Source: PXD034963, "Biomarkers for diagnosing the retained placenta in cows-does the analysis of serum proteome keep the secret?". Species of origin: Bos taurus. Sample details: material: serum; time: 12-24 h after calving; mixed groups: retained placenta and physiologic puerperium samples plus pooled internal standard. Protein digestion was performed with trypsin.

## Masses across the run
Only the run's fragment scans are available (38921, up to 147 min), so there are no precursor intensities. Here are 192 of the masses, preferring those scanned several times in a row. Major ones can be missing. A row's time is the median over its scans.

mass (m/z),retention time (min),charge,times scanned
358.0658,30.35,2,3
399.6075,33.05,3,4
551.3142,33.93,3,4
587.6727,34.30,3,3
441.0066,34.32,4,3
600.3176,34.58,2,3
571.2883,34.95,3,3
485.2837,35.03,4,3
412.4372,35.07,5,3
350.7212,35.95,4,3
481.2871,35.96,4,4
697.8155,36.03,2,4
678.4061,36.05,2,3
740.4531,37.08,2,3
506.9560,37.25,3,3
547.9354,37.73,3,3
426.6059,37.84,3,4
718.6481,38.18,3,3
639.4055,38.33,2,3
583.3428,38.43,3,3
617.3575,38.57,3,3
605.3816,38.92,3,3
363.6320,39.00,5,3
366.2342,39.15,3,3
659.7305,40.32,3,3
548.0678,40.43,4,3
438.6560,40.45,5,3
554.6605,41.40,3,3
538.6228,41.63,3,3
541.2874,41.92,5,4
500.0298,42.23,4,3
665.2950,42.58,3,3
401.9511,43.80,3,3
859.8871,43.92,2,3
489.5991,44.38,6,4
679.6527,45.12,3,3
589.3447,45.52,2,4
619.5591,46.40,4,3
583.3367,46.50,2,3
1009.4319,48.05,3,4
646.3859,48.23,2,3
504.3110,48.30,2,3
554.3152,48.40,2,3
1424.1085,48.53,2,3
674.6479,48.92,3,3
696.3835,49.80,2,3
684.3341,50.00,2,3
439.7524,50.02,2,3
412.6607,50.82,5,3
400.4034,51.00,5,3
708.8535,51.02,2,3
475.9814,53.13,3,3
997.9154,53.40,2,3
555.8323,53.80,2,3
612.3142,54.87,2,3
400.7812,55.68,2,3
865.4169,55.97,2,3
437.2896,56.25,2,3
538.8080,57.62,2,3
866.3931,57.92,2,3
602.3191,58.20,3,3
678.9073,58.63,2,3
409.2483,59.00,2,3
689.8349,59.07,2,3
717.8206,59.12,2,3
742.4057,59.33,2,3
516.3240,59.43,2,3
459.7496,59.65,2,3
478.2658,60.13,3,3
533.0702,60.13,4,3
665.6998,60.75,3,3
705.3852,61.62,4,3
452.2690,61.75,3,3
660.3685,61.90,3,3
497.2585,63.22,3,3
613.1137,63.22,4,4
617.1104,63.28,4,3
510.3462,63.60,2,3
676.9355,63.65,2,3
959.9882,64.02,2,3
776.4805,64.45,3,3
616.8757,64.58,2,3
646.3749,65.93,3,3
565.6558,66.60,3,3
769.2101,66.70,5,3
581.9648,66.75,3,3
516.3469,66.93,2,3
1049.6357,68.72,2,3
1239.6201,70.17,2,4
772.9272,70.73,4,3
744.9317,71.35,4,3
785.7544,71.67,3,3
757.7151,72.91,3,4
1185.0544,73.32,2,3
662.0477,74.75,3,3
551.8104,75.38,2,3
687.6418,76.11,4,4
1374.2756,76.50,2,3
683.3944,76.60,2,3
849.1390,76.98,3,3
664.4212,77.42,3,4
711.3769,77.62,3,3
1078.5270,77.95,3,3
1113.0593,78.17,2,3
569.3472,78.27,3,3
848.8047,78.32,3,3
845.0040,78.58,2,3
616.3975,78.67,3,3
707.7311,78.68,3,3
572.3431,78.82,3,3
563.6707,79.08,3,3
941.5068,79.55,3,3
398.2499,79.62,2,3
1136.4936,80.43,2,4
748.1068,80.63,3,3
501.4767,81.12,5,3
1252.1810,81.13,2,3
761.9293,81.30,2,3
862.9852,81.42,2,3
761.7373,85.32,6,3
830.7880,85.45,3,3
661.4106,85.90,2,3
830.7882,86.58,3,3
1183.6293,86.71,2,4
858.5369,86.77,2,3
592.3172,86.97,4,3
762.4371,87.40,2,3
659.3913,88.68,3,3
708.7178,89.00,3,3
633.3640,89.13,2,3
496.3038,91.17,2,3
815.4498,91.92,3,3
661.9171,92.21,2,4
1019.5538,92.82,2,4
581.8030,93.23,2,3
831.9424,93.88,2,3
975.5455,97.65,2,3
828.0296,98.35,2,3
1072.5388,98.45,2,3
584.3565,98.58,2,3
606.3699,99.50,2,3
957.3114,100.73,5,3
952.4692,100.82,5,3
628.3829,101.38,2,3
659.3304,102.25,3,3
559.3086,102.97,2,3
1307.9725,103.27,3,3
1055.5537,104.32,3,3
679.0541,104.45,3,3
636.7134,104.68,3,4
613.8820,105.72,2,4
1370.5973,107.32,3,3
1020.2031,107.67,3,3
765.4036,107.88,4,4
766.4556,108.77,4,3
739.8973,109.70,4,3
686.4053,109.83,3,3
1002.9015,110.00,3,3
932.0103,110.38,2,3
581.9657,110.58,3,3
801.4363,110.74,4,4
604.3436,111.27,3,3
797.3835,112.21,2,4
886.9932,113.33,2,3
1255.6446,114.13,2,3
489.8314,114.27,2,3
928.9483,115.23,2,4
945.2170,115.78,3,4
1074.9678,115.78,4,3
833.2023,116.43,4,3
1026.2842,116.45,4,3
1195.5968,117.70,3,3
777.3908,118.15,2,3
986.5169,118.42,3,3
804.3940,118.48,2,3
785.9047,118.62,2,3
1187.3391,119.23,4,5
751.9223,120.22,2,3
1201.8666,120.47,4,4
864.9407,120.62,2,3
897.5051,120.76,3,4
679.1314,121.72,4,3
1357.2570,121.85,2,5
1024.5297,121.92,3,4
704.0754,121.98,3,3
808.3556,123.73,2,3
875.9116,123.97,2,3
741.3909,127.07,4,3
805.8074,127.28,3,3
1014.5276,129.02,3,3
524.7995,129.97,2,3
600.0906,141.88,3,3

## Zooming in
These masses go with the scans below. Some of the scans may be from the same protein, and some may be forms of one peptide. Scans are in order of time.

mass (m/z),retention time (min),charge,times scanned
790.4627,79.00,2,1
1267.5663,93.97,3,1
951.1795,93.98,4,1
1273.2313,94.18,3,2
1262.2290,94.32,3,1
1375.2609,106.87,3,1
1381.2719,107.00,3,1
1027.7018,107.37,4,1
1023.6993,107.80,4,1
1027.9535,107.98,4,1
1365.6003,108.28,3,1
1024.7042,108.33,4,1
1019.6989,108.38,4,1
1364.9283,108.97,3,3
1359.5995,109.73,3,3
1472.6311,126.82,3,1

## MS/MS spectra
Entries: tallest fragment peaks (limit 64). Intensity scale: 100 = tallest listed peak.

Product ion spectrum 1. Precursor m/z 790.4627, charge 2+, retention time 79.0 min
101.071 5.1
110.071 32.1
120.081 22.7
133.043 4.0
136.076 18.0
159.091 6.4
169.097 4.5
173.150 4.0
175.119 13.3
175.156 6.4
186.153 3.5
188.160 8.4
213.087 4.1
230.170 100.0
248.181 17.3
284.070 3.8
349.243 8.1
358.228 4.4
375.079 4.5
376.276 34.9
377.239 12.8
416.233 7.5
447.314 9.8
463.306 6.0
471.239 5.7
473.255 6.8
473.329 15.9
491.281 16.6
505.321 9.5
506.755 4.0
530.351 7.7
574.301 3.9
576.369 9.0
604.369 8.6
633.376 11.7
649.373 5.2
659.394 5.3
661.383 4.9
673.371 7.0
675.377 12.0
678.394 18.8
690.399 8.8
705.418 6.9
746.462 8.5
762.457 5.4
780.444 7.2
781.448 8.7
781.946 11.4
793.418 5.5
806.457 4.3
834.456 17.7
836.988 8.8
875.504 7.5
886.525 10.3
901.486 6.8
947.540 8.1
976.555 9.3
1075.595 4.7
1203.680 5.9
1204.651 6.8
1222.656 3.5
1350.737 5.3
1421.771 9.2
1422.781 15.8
Labelled peaks:
101.071  imm Q
120.081  imm F
230.170  tag ion
349.243  a1
376.276  y1
377.239  b1
491.281  b2
505.321  y2
576.369  a3
604.369  b3
633.376  y3
705.418  b4
746.462  y4
781.448  p-H2O^2
781.946  p-NH3^2
806.457  a5
834.456  b5
875.504  y5
947.540  b6
976.555  y6
1075.595  b7
1203.680  y8
1204.651  b8
ID: [+229.1629]-FNLTEIQEK[+229.1629] 0.90
Source protein: Serpin A3-1 (SERPINA3-1, Q9TTE1) (or a close relative)

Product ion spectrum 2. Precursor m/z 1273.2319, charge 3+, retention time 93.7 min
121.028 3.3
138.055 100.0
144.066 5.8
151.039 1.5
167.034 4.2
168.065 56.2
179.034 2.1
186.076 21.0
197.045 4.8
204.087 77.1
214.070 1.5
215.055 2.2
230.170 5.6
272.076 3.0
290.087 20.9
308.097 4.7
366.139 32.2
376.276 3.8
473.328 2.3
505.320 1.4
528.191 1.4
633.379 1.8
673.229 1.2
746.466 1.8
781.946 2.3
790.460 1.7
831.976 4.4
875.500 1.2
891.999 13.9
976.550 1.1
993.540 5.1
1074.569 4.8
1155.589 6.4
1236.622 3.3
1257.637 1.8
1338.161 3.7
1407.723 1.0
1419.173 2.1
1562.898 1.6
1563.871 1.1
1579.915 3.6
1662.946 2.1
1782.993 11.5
Labelled peaks:
138.055  oxonium HexNAc fragment
144.066  oxonium HexNAc fragment
168.065  oxonium HexNAc-2H2O
186.076  oxonium HexNAc-H2O
204.087  oxonium HexNAc
230.170  tag ion
290.087  oxonium NeuGc-H2O
308.097  oxonium NeuGc
366.139  oxonium HexHexNAc
376.276  y1
505.320  y2
528.191  oxonium Hex2HexNAc
633.379  y3
746.466  y4
790.460  Y0^2
875.500  y5
891.999  Y1^2
976.550  y6
993.540  Y2^2
1074.569  Y3^2
1155.589  Y4^2
1236.622  Y5^2
1579.915  Y0
1782.993  Y1
ID: [+229.1629]-FN[+2236.7623]LTEIQEK[+229.1629] selected as M+1 0.90
Source protein: Serpin A3-1 (SERPINA3-1, Q9TTE1) (or a close relative)

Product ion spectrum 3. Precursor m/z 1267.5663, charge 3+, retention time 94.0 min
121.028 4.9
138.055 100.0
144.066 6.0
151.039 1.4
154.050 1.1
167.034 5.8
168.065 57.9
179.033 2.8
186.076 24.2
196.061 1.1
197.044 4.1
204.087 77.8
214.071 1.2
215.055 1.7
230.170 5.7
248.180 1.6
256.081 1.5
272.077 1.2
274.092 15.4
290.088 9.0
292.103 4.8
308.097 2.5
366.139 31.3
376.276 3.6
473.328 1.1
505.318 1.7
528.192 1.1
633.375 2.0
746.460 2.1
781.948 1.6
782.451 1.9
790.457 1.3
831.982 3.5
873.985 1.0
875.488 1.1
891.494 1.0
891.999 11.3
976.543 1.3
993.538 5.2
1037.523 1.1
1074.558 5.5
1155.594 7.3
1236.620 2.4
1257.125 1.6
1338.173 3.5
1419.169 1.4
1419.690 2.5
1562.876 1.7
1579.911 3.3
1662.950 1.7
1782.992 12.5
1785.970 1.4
Labelled peaks:
138.055  oxonium HexNAc fragment
144.066  oxonium HexNAc fragment
168.065  oxonium HexNAc-2H2O
186.076  oxonium HexNAc-H2O
204.087  oxonium HexNAc
230.170  tag ion
274.092  oxonium NeuAc-H2O
290.088  oxonium NeuGc-H2O
292.103  oxonium NeuAc
308.097  oxonium NeuGc
366.139  oxonium HexHexNAc
376.276  y1
505.318  y2
528.192  oxonium Hex2HexNAc
633.375  y3
746.460  y4
790.457  Y0^2
891.999  Y1^2
976.543  y6
993.538  Y2^2
1074.558  Y3^2
1155.594  Y4^2
1236.620  Y5^2
1579.911  Y0
1782.992  Y1
ID: [+229.1629]-FN[+2220.7674]LTEIQEK[+229.1629] 0.90
Source protein: Serpin A3-1 (SERPINA3-1, Q9TTE1) (or a close relative)

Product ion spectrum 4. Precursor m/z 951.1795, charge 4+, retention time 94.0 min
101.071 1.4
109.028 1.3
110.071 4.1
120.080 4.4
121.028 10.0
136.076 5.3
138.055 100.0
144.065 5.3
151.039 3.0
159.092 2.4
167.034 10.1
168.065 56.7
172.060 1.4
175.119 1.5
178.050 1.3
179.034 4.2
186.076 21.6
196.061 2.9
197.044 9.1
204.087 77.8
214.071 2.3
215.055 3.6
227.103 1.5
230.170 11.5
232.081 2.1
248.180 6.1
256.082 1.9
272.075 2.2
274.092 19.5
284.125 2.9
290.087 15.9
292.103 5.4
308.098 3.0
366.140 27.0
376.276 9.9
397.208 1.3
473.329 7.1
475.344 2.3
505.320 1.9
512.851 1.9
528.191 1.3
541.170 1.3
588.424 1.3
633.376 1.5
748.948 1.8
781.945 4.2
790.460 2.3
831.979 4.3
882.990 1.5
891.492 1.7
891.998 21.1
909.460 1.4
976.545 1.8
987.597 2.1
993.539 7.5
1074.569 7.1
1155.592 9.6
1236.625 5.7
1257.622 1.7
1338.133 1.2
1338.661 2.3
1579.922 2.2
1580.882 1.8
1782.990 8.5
Labelled peaks:
101.071  imm Q
120.080  imm F
138.055  oxonium HexNAc fragment
144.065  oxonium HexNAc fragment
168.065  oxonium HexNAc-2H2O
186.076  oxonium HexNAc-H2O
204.087  oxonium HexNAc
230.170  tag ion
274.092  oxonium NeuAc-H2O
290.087  oxonium NeuGc-H2O
292.103  oxonium NeuAc
308.098  oxonium NeuGc
366.140  oxonium HexHexNAc
376.276  y1
505.320  y2
528.191  oxonium Hex2HexNAc
633.376  y3
790.460  Y0^2
891.998  Y1^2
976.545  y6
993.539  Y2^2
1074.569  Y3^2
1155.592  Y4^2
1236.625  Y5^2
1579.922  Y0
1782.990  Y1
ID: [+229.1629]-FN[+2220.7674]LTEIQEK[+229.1629] selected as M+1 0.90
Source protein: Serpin A3-1 (SERPINA3-1, Q9TTE1) (or a close relative)

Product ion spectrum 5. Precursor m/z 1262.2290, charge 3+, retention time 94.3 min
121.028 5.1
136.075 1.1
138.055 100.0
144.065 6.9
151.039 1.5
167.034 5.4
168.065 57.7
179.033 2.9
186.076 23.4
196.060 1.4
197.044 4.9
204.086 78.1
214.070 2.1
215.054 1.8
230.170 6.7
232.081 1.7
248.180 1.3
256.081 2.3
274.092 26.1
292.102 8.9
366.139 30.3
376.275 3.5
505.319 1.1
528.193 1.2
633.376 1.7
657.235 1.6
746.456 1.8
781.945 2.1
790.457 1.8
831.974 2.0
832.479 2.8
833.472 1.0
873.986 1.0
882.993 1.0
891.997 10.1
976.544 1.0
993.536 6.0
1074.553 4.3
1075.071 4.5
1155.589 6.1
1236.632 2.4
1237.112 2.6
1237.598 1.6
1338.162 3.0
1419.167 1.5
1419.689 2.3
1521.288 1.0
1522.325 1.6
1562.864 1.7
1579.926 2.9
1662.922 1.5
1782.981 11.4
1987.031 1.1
Labelled peaks:
138.055  oxonium HexNAc fragment
144.065  oxonium HexNAc fragment
168.065  oxonium HexNAc-2H2O
186.076  oxonium HexNAc-H2O
204.086  oxonium HexNAc
230.170  tag ion
274.092  oxonium NeuAc-H2O
292.102  oxonium NeuAc
366.139  oxonium HexHexNAc
376.275  y1
505.319  y2
528.193  oxonium Hex2HexNAc
633.376  y3
657.235  oxonium HexHexNAcNeuAc
746.456  y4
790.457  Y0^2
891.997  Y1^2
976.544  y6
993.536  Y2^2
1074.553  Y3^2
1155.589  Y4^2
1236.632  Y5^2
1579.926  Y0
1782.981  Y1
ID: [+229.1629]-FN[+2204.7724]LTEIQEK[+229.1629] 0.90
Source protein: Serpin A3-1 (SERPINA3-1, Q9TTE1) (or a close relative)

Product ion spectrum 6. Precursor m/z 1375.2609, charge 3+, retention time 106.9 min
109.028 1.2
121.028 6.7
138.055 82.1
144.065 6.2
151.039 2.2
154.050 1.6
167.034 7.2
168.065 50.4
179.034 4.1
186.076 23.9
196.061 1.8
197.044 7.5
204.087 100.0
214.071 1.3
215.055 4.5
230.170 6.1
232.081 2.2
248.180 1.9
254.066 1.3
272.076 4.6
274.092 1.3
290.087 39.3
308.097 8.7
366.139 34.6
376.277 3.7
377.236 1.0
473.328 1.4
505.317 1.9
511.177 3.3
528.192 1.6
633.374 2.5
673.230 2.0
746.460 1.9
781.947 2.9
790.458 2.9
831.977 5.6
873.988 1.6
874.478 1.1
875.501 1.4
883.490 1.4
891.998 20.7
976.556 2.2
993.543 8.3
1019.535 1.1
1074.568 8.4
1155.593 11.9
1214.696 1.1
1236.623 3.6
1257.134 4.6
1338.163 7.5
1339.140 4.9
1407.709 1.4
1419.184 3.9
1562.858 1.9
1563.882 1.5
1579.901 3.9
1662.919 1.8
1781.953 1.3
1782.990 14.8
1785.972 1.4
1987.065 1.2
Labelled peaks:
138.055  oxonium HexNAc fragment
144.065  oxonium HexNAc fragment
168.065  oxonium HexNAc-2H2O
186.076  oxonium HexNAc-H2O
204.087  oxonium HexNAc
230.170  tag ion
290.087  oxonium NeuGc-H2O
308.097  oxonium NeuGc
366.139  oxonium HexHexNAc
376.277  y1
377.236  b1
505.317  y2
528.192  oxonium Hex2HexNAc
633.374  y3
746.460  y4
790.458  Y0^2
875.501  y5
891.998  Y1^2
976.556  y6
993.543  Y2^2
1074.568  Y3^2
1155.593  Y4^2
1236.623  Y5^2
1579.901  Y0
1782.990  Y1
ID: [+229.1629]-FN[+2543.8526]LTEIQEK[+229.1629] 0.90
Source protein: Serpin A3-1 (SERPINA3-1, Q9TTE1) (or a close relative)

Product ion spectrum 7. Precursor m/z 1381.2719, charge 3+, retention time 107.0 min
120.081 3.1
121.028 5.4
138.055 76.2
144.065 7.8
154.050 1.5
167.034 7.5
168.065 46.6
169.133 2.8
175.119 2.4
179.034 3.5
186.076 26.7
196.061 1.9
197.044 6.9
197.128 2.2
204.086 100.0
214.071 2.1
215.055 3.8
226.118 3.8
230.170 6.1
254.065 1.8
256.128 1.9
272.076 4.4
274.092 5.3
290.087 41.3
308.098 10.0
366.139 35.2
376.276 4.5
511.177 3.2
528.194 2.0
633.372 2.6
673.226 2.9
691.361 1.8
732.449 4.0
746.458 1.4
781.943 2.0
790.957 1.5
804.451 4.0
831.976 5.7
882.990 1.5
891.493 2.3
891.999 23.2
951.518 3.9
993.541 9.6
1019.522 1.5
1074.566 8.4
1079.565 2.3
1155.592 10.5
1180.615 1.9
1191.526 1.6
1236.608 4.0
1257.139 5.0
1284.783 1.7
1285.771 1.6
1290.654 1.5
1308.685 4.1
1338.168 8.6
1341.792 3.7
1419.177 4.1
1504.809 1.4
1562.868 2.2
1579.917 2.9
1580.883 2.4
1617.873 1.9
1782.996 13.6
Labelled peaks:
120.081  imm F
138.055  oxonium HexNAc fragment
144.065  oxonium HexNAc fragment
168.065  oxonium HexNAc-2H2O
186.076  oxonium HexNAc-H2O
204.086  oxonium HexNAc
230.170  tag ion
290.087  oxonium NeuGc-H2O
308.098  oxonium NeuGc
366.139  oxonium HexHexNAc
376.276  y1
528.194  oxonium Hex2HexNAc
633.372  y3
746.458  y4
891.999  Y1^2
993.541  Y2^2
1074.566  Y3^2
1155.592  Y4^2
1236.608  Y5^2
1579.917  Y0
1782.996  Y1
ID: [+229.1629]-FNLTEIQEK[+229.1629] with an N-glycan of about 2561 Da, composition not settled, taking the precursor as the M+1 isotope peak 0.90
Source protein: Serpin A3-1 (SERPINA3-1, Q9TTE1) (or a close relative)

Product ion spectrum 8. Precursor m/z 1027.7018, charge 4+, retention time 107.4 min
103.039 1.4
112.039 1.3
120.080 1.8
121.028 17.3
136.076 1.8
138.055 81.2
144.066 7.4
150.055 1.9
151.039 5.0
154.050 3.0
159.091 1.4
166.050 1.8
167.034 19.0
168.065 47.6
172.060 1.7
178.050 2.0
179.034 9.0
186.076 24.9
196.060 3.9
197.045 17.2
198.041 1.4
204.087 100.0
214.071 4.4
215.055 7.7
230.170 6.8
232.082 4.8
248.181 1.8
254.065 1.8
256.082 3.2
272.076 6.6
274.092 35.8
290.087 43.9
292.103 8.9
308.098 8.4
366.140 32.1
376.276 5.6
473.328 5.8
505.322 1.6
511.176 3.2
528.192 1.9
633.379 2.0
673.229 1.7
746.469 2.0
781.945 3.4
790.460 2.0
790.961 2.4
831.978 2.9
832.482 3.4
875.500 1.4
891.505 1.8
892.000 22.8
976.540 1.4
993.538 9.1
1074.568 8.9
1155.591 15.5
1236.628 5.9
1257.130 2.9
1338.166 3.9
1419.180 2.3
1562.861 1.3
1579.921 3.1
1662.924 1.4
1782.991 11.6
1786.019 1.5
Labelled peaks:
120.080  imm F
138.055  oxonium HexNAc fragment
144.066  oxonium HexNAc fragment
168.065  oxonium HexNAc-2H2O
186.076  oxonium HexNAc-H2O
204.087  oxonium HexNAc
230.170  tag ion
274.092  oxonium NeuAc-H2O
290.087  oxonium NeuGc-H2O
292.103  oxonium NeuAc
308.098  oxonium NeuGc
366.140  oxonium HexHexNAc
376.276  y1
505.322  y2
528.192  oxonium Hex2HexNAc
633.379  y3
746.469  y4
790.460  Y0^2
790.961  Y0^2 iso1
875.500  y5
892.000  Y1^2
976.540  y6
993.538  Y2^2
1074.568  Y3^2
1155.591  Y4^2
1236.628  Y5^2
1579.921  Y0
1782.991  Y1
ID: [+229.1629]-FN[+2527.8577]LTEIQEK[+229.1629] 0.90
Source protein: Serpin A3-1 (SERPINA3-1, Q9TTE1) (or a close relative)

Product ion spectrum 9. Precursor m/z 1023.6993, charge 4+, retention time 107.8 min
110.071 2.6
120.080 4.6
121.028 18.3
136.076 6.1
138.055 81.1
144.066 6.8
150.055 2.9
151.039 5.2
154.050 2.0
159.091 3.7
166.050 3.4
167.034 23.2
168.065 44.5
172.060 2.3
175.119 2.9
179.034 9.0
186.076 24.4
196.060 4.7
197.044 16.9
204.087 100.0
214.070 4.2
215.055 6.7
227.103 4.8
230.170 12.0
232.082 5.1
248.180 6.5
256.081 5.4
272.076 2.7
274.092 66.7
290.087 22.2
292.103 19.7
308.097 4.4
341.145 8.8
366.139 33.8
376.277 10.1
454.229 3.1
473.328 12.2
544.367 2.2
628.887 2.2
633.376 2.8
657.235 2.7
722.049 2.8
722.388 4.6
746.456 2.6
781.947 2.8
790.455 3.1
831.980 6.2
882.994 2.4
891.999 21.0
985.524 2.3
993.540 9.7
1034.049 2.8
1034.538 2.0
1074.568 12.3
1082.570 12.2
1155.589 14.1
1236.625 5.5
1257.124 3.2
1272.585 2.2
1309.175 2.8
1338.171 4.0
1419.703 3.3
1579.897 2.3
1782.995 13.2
Labelled peaks:
120.080  imm F
138.055  oxonium HexNAc fragment
144.066  oxonium HexNAc fragment
168.065  oxonium HexNAc-2H2O
186.076  oxonium HexNAc-H2O
204.087  oxonium HexNAc
230.170  tag ion
274.092  oxonium NeuAc-H2O
290.087  oxonium NeuGc-H2O
292.103  oxonium NeuAc
308.097  oxonium NeuGc
366.139  oxonium HexHexNAc
376.277  y1
633.376  y3
657.235  oxonium HexHexNAcNeuAc
746.456  y4
790.455  Y0^2
891.999  Y1^2
993.540  Y2^2
1074.568  Y3^2
1155.589  Y4^2
1236.625  Y5^2
1579.897  Y0
1782.995  Y1
ID: [+229.1629]-FN[+2511.8628]LTEIQEK[+229.1629] 0.90
Source protein: Serpin A3-1 (SERPINA3-1, Q9TTE1) (or a close relative)

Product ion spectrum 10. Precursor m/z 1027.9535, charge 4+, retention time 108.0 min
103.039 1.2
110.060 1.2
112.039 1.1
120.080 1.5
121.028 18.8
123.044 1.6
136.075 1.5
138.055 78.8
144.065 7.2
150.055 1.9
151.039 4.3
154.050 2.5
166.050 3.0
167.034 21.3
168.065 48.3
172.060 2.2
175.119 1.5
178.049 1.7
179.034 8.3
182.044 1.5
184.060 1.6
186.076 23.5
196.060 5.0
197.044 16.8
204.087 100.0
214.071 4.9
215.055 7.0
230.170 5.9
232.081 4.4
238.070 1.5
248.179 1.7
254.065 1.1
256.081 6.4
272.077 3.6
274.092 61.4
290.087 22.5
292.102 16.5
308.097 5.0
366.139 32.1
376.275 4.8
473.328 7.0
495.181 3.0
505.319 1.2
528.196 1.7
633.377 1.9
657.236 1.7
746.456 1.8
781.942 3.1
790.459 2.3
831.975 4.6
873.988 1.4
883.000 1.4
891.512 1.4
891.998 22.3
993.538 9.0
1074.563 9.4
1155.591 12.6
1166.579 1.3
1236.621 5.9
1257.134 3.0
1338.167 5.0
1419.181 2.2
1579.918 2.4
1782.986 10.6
Labelled peaks:
120.080  imm F
138.055  oxonium HexNAc fragment
144.065  oxonium HexNAc fragment
168.065  oxonium HexNAc-2H2O
186.076  oxonium HexNAc-H2O
204.087  oxonium HexNAc
230.170  tag ion
274.092  oxonium NeuAc-H2O
290.087  oxonium NeuGc-H2O
292.102  oxonium NeuAc
308.097  oxonium NeuGc
366.139  oxonium HexHexNAc
376.275  y1
505.319  y2
528.196  oxonium Hex2HexNAc
633.377  y3
657.236  oxonium HexHexNAcNeuAc
746.456  y4
790.459  Y0^2
891.998  Y1^2
993.538  Y2^2
1074.563  Y3^2
1155.591  Y4^2
1236.621  Y5^2
1579.918  Y0
1782.986  Y1
ID: [+229.1629]-FN[+2527.8577]LTEIQEK[+229.1629] selected as M+1 0.90
Source protein: Serpin A3-1 (SERPINA3-1, Q9TTE1) (or a close relative)

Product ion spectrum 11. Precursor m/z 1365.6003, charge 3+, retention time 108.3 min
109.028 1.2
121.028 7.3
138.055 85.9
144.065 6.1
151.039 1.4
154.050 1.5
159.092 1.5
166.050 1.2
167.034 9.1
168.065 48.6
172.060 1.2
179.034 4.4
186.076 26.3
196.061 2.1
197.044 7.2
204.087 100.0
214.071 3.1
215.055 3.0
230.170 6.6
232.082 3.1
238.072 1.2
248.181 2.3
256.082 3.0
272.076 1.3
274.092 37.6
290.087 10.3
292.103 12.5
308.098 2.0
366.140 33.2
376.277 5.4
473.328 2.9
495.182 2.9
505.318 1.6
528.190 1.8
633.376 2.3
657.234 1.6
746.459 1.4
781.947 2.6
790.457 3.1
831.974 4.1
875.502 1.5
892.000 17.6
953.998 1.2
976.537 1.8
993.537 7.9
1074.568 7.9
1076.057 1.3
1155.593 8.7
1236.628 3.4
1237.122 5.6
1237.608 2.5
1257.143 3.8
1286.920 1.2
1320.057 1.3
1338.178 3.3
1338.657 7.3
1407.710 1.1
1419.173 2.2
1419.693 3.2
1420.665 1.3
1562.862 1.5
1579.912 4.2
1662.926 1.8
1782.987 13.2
Labelled peaks:
138.055  oxonium HexNAc fragment
144.065  oxonium HexNAc fragment
168.065  oxonium HexNAc-2H2O
186.076  oxonium HexNAc-H2O
204.087  oxonium HexNAc
230.170  tag ion
366.140  oxonium HexHexNAc
376.277  y1
505.318  y2
528.190  oxonium Hex2HexNAc
633.376  y3
746.459  y4
790.457  Y0^2
875.502  y5
892.000  Y1^2
993.537  Y2^2
1074.568  Y3^2
1155.593  Y4^2
1579.912  Y0
1782.987  Y1
ID: [+229.1629]-FNLTEIQEK[+229.1629] carrying about 2515 Da of N-glycan of unsettled composition 0.90
Source protein: Serpin A3-1 (SERPINA3-1, Q9TTE1) (or a close relative)

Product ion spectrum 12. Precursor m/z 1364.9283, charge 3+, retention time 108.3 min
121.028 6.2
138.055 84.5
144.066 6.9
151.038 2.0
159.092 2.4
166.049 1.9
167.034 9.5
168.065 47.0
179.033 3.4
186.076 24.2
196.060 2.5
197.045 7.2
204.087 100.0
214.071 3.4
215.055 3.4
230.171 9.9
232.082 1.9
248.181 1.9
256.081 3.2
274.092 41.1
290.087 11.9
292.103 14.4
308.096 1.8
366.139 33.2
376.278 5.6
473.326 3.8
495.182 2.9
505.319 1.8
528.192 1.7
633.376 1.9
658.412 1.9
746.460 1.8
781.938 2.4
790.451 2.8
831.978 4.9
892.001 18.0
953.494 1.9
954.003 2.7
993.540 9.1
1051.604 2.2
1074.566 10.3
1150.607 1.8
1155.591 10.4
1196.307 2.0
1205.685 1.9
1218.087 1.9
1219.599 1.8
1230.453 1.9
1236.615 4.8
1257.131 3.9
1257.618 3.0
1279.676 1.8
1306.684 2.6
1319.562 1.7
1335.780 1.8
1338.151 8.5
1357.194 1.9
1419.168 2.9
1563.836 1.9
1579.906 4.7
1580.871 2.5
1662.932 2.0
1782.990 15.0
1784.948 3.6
Labelled peaks:
138.055  oxonium HexNAc fragment
144.066  oxonium HexNAc fragment
168.065  oxonium HexNAc-2H2O
186.076  oxonium HexNAc-H2O
204.087  oxonium HexNAc
230.171  tag ion
274.092  oxonium NeuAc-H2O
290.087  oxonium NeuGc-H2O
292.103  oxonium NeuAc
308.096  oxonium NeuGc
366.139  oxonium HexHexNAc
376.278  y1
505.319  y2
528.192  oxonium Hex2HexNAc
633.376  y3
746.460  y4
790.451  Y0^2
892.001  Y1^2
993.540  Y2^2
1074.566  Y3^2
1155.591  Y4^2
1236.615  Y5^2
1579.906  Y0
1782.990  Y1
ID: [+229.1629]-FN[+2511.8628]LTEIQEK[+229.1629] selected as M+1 0.90
Source protein: Serpin A3-1 (SERPINA3-1, Q9TTE1) (or a close relative)

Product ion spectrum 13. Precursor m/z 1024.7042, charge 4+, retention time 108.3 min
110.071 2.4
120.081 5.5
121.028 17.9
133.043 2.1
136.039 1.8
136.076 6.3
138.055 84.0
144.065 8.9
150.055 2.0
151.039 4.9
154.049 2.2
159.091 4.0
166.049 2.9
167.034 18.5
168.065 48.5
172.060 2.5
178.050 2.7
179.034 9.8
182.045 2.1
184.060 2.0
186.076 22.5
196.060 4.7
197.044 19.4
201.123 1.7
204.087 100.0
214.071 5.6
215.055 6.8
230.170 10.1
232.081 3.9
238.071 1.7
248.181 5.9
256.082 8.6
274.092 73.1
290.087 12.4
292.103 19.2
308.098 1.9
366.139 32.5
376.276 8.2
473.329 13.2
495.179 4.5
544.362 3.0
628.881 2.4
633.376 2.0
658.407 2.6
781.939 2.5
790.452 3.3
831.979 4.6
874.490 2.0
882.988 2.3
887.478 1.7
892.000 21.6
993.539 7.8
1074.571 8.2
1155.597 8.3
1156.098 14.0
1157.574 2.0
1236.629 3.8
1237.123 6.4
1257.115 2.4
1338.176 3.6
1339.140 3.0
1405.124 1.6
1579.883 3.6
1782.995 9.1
Labelled peaks:
120.081  imm F
138.055  oxonium HexNAc fragment
144.065  oxonium HexNAc fragment
168.065  oxonium HexNAc-2H2O
186.076  oxonium HexNAc-H2O
204.087  oxonium HexNAc
230.170  tag ion
366.139  oxonium HexHexNAc
376.276  y1
633.376  y3
790.452  Y0^2
892.000  Y1^2
993.539  Y2^2
1074.571  Y3^2
1155.597  Y4^2
1156.098  Y4^2 iso1
1236.629  Y5^2
1237.123  Y5^2 iso1
1579.883  Y0
1782.995  Y1
ID: [+229.1629]-FNLTEIQEK[+229.1629], glycosylated (about 2515 Da of glycan, composition uncertain), taking the precursor as the M+1 isotope peak 0.90
Source protein: Serpin A3-1 (SERPINA3-1, Q9TTE1) (or a close relative)

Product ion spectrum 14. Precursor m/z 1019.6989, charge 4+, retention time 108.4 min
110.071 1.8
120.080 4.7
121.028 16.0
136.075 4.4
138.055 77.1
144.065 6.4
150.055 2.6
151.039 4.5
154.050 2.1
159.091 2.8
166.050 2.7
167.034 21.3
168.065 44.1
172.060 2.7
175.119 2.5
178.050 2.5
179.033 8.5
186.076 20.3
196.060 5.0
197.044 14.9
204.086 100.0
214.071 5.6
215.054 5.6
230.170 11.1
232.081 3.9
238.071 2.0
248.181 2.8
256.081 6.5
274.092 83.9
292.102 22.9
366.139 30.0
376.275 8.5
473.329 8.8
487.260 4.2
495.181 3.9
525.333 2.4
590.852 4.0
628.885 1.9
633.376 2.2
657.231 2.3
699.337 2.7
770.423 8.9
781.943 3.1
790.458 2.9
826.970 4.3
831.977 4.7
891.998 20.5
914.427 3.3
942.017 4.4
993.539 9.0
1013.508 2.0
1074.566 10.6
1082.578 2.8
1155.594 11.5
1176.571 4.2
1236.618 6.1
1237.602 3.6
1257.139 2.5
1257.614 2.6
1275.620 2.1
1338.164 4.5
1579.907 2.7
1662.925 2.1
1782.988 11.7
Labelled peaks:
120.080  imm F
138.055  oxonium HexNAc fragment
144.065  oxonium HexNAc fragment
168.065  oxonium HexNAc-2H2O
186.076  oxonium HexNAc-H2O
204.086  oxonium HexNAc
230.170  tag ion
274.092  oxonium NeuAc-H2O
292.102  oxonium NeuAc
366.139  oxonium HexHexNAc
376.275  y1
633.376  y3
657.231  oxonium HexHexNAcNeuAc
790.458  Y0^2
891.998  Y1^2
993.539  Y2^2
1074.566  Y3^2
1155.594  Y4^2
1236.618  Y5^2
1579.907  Y0
1782.988  Y1
ID: [+229.1629]-FN[+2495.8679]LTEIQEK[+229.1629] 0.90
Source protein: Serpin A3-1 (SERPINA3-1, Q9TTE1) (or a close relative)

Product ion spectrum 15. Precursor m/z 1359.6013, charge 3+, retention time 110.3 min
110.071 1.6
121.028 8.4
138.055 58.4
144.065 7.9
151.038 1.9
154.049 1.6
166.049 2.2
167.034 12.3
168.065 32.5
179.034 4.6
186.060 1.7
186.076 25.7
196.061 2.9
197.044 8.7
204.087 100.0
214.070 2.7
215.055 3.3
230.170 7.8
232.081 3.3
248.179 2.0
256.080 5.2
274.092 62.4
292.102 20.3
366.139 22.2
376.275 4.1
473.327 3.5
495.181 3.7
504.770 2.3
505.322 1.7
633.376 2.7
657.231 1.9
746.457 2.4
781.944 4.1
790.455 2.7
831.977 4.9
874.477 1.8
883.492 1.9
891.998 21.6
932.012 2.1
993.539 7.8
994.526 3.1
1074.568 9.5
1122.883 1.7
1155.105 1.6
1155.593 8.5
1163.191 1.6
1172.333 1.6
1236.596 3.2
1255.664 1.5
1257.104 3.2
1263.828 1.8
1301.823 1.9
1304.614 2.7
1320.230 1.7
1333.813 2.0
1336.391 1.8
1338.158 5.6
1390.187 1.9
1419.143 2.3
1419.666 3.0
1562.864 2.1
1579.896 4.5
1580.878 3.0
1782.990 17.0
Labelled peaks:
138.055  oxonium HexNAc fragment
144.065  oxonium HexNAc fragment
168.065  oxonium HexNAc-2H2O
186.076  oxonium HexNAc-H2O
204.087  oxonium HexNAc
230.170  tag ion
274.092  oxonium NeuAc-H2O
292.102  oxonium NeuAc
366.139  oxonium HexHexNAc
376.275  y1
505.322  y2
633.376  y3
657.231  oxonium HexHexNAcNeuAc
746.457  y4
790.455  Y0^2
891.998  Y1^2
993.539  Y2^2
1074.568  Y3^2
1155.593  Y4^2
1236.596  Y5^2
1579.896  Y0
1782.990  Y1
ID: [+229.1629]-FN[+2495.8679]LTEIQEK[+229.1629] selected as M+1 0.90
Source protein: Serpin A3-1 (SERPINA3-1, Q9TTE1) (or a close relative)

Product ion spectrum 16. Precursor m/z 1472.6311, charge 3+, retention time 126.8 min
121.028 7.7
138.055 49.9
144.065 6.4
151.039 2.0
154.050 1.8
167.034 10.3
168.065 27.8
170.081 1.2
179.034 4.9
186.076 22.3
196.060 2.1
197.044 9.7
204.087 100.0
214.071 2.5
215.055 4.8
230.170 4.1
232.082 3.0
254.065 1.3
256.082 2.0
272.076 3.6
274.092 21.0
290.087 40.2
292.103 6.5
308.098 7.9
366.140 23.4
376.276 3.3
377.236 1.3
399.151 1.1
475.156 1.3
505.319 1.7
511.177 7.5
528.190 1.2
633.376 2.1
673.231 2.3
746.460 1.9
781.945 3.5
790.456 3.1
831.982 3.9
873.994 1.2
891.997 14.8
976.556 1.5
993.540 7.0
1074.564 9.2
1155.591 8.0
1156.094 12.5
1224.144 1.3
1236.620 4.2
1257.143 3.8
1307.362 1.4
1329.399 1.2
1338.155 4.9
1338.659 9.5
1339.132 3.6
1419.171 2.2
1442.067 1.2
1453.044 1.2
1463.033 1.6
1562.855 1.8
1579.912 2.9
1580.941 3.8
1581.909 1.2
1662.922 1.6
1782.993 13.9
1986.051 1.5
Labelled peaks:
138.055  oxonium HexNAc fragment
144.065  oxonium HexNAc fragment
168.065  oxonium HexNAc-2H2O
186.076  oxonium HexNAc-H2O
204.087  oxonium HexNAc
230.170  tag ion
274.092  oxonium NeuAc-H2O
290.087  oxonium NeuGc-H2O
292.103  oxonium NeuAc
308.098  oxonium NeuGc
366.140  oxonium HexHexNAc
376.276  y1
377.236  b1
505.319  y2
528.190  oxonium Hex2HexNAc
633.376  y3
746.460  y4
790.456  Y0^2
891.997  Y1^2
976.556  y6
993.540  Y2^2
1074.564  Y3^2
1155.591  Y4^2
1156.094  Y4^2 iso1
1236.620  Y5^2
1579.912  Y0
1782.993  Y1
1986.051  Y2
ID: [+229.1629]-FN[+2835.9684]LTEIQEK[+229.1629] 0.90
Source protein: Serpin A3-1 (SERPINA3-1, Q9TTE1) (or a close relative)

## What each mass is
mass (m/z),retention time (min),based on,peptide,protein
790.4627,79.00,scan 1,[+229.1629]-FNLTEIQEK[+229.1629],SERPINA3-1 (or a close relative)
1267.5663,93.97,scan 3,[+229.1629]-FN[+2220.7674]LTEIQEK[+229.1629],SERPINA3-1 (or a close relative)
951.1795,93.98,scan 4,[+229.1629]-FN[+2220.7674]LTEIQEK[+229.1629] selected as M+1,SERPINA3-1 (or a close relative)
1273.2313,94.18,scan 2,[+229.1629]-FN[+2236.7623]LTEIQEK[+229.1629] selected as M+1,SERPINA3-1 (or a close relative)
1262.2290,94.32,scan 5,[+229.1629]-FN[+2204.7724]LTEIQEK[+229.1629],SERPINA3-1 (or a close relative)
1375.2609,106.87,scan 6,[+229.1629]-FN[+2543.8526]LTEIQEK[+229.1629],SERPINA3-1 (or a close relative)
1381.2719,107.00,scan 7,"[+229.1629]-FNLTEIQEK[+229.1629], glycosylated (about 2561 Da of glycan, composition uncertain), taking the precursor as the M+1 isotope peak",SERPINA3-1 (or a close relative)
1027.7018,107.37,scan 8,[+229.1629]-FN[+2527.8577]LTEIQEK[+229.1629],SERPINA3-1 (or a close relative)
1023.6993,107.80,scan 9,[+229.1629]-FN[+2511.8628]LTEIQEK[+229.1629],SERPINA3-1 (or a close relative)
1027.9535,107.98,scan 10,[+229.1629]-FN[+2527.8577]LTEIQEK[+229.1629] selected as M+1,SERPINA3-1 (or a close relative)
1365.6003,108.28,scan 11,[+229.1629]-FNLTEIQEK[+229.1629] carrying about 2515 Da of N-glycan of unsettled composition,SERPINA3-1 (or a close relative)
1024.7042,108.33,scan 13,"[+229.1629]-FNLTEIQEK[+229.1629] with an N-glycan of about 2515 Da, composition not settled, taking the precursor as the M+1 isotope peak",SERPINA3-1 (or a close relative)
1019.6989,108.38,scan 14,[+229.1629]-FN[+2495.8679]LTEIQEK[+229.1629],SERPINA3-1 (or a close relative)
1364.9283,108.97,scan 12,[+229.1629]-FN[+2511.8628]LTEIQEK[+229.1629] selected as M+1,SERPINA3-1 (or a close relative)
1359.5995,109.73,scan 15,[+229.1629]-FN[+2495.8679]LTEIQEK[+229.1629] selected as M+1,SERPINA3-1 (or a close relative)
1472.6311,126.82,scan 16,[+229.1629]-FN[+2835.9684]LTEIQEK[+229.1629],SERPINA3-1 (or a close relative)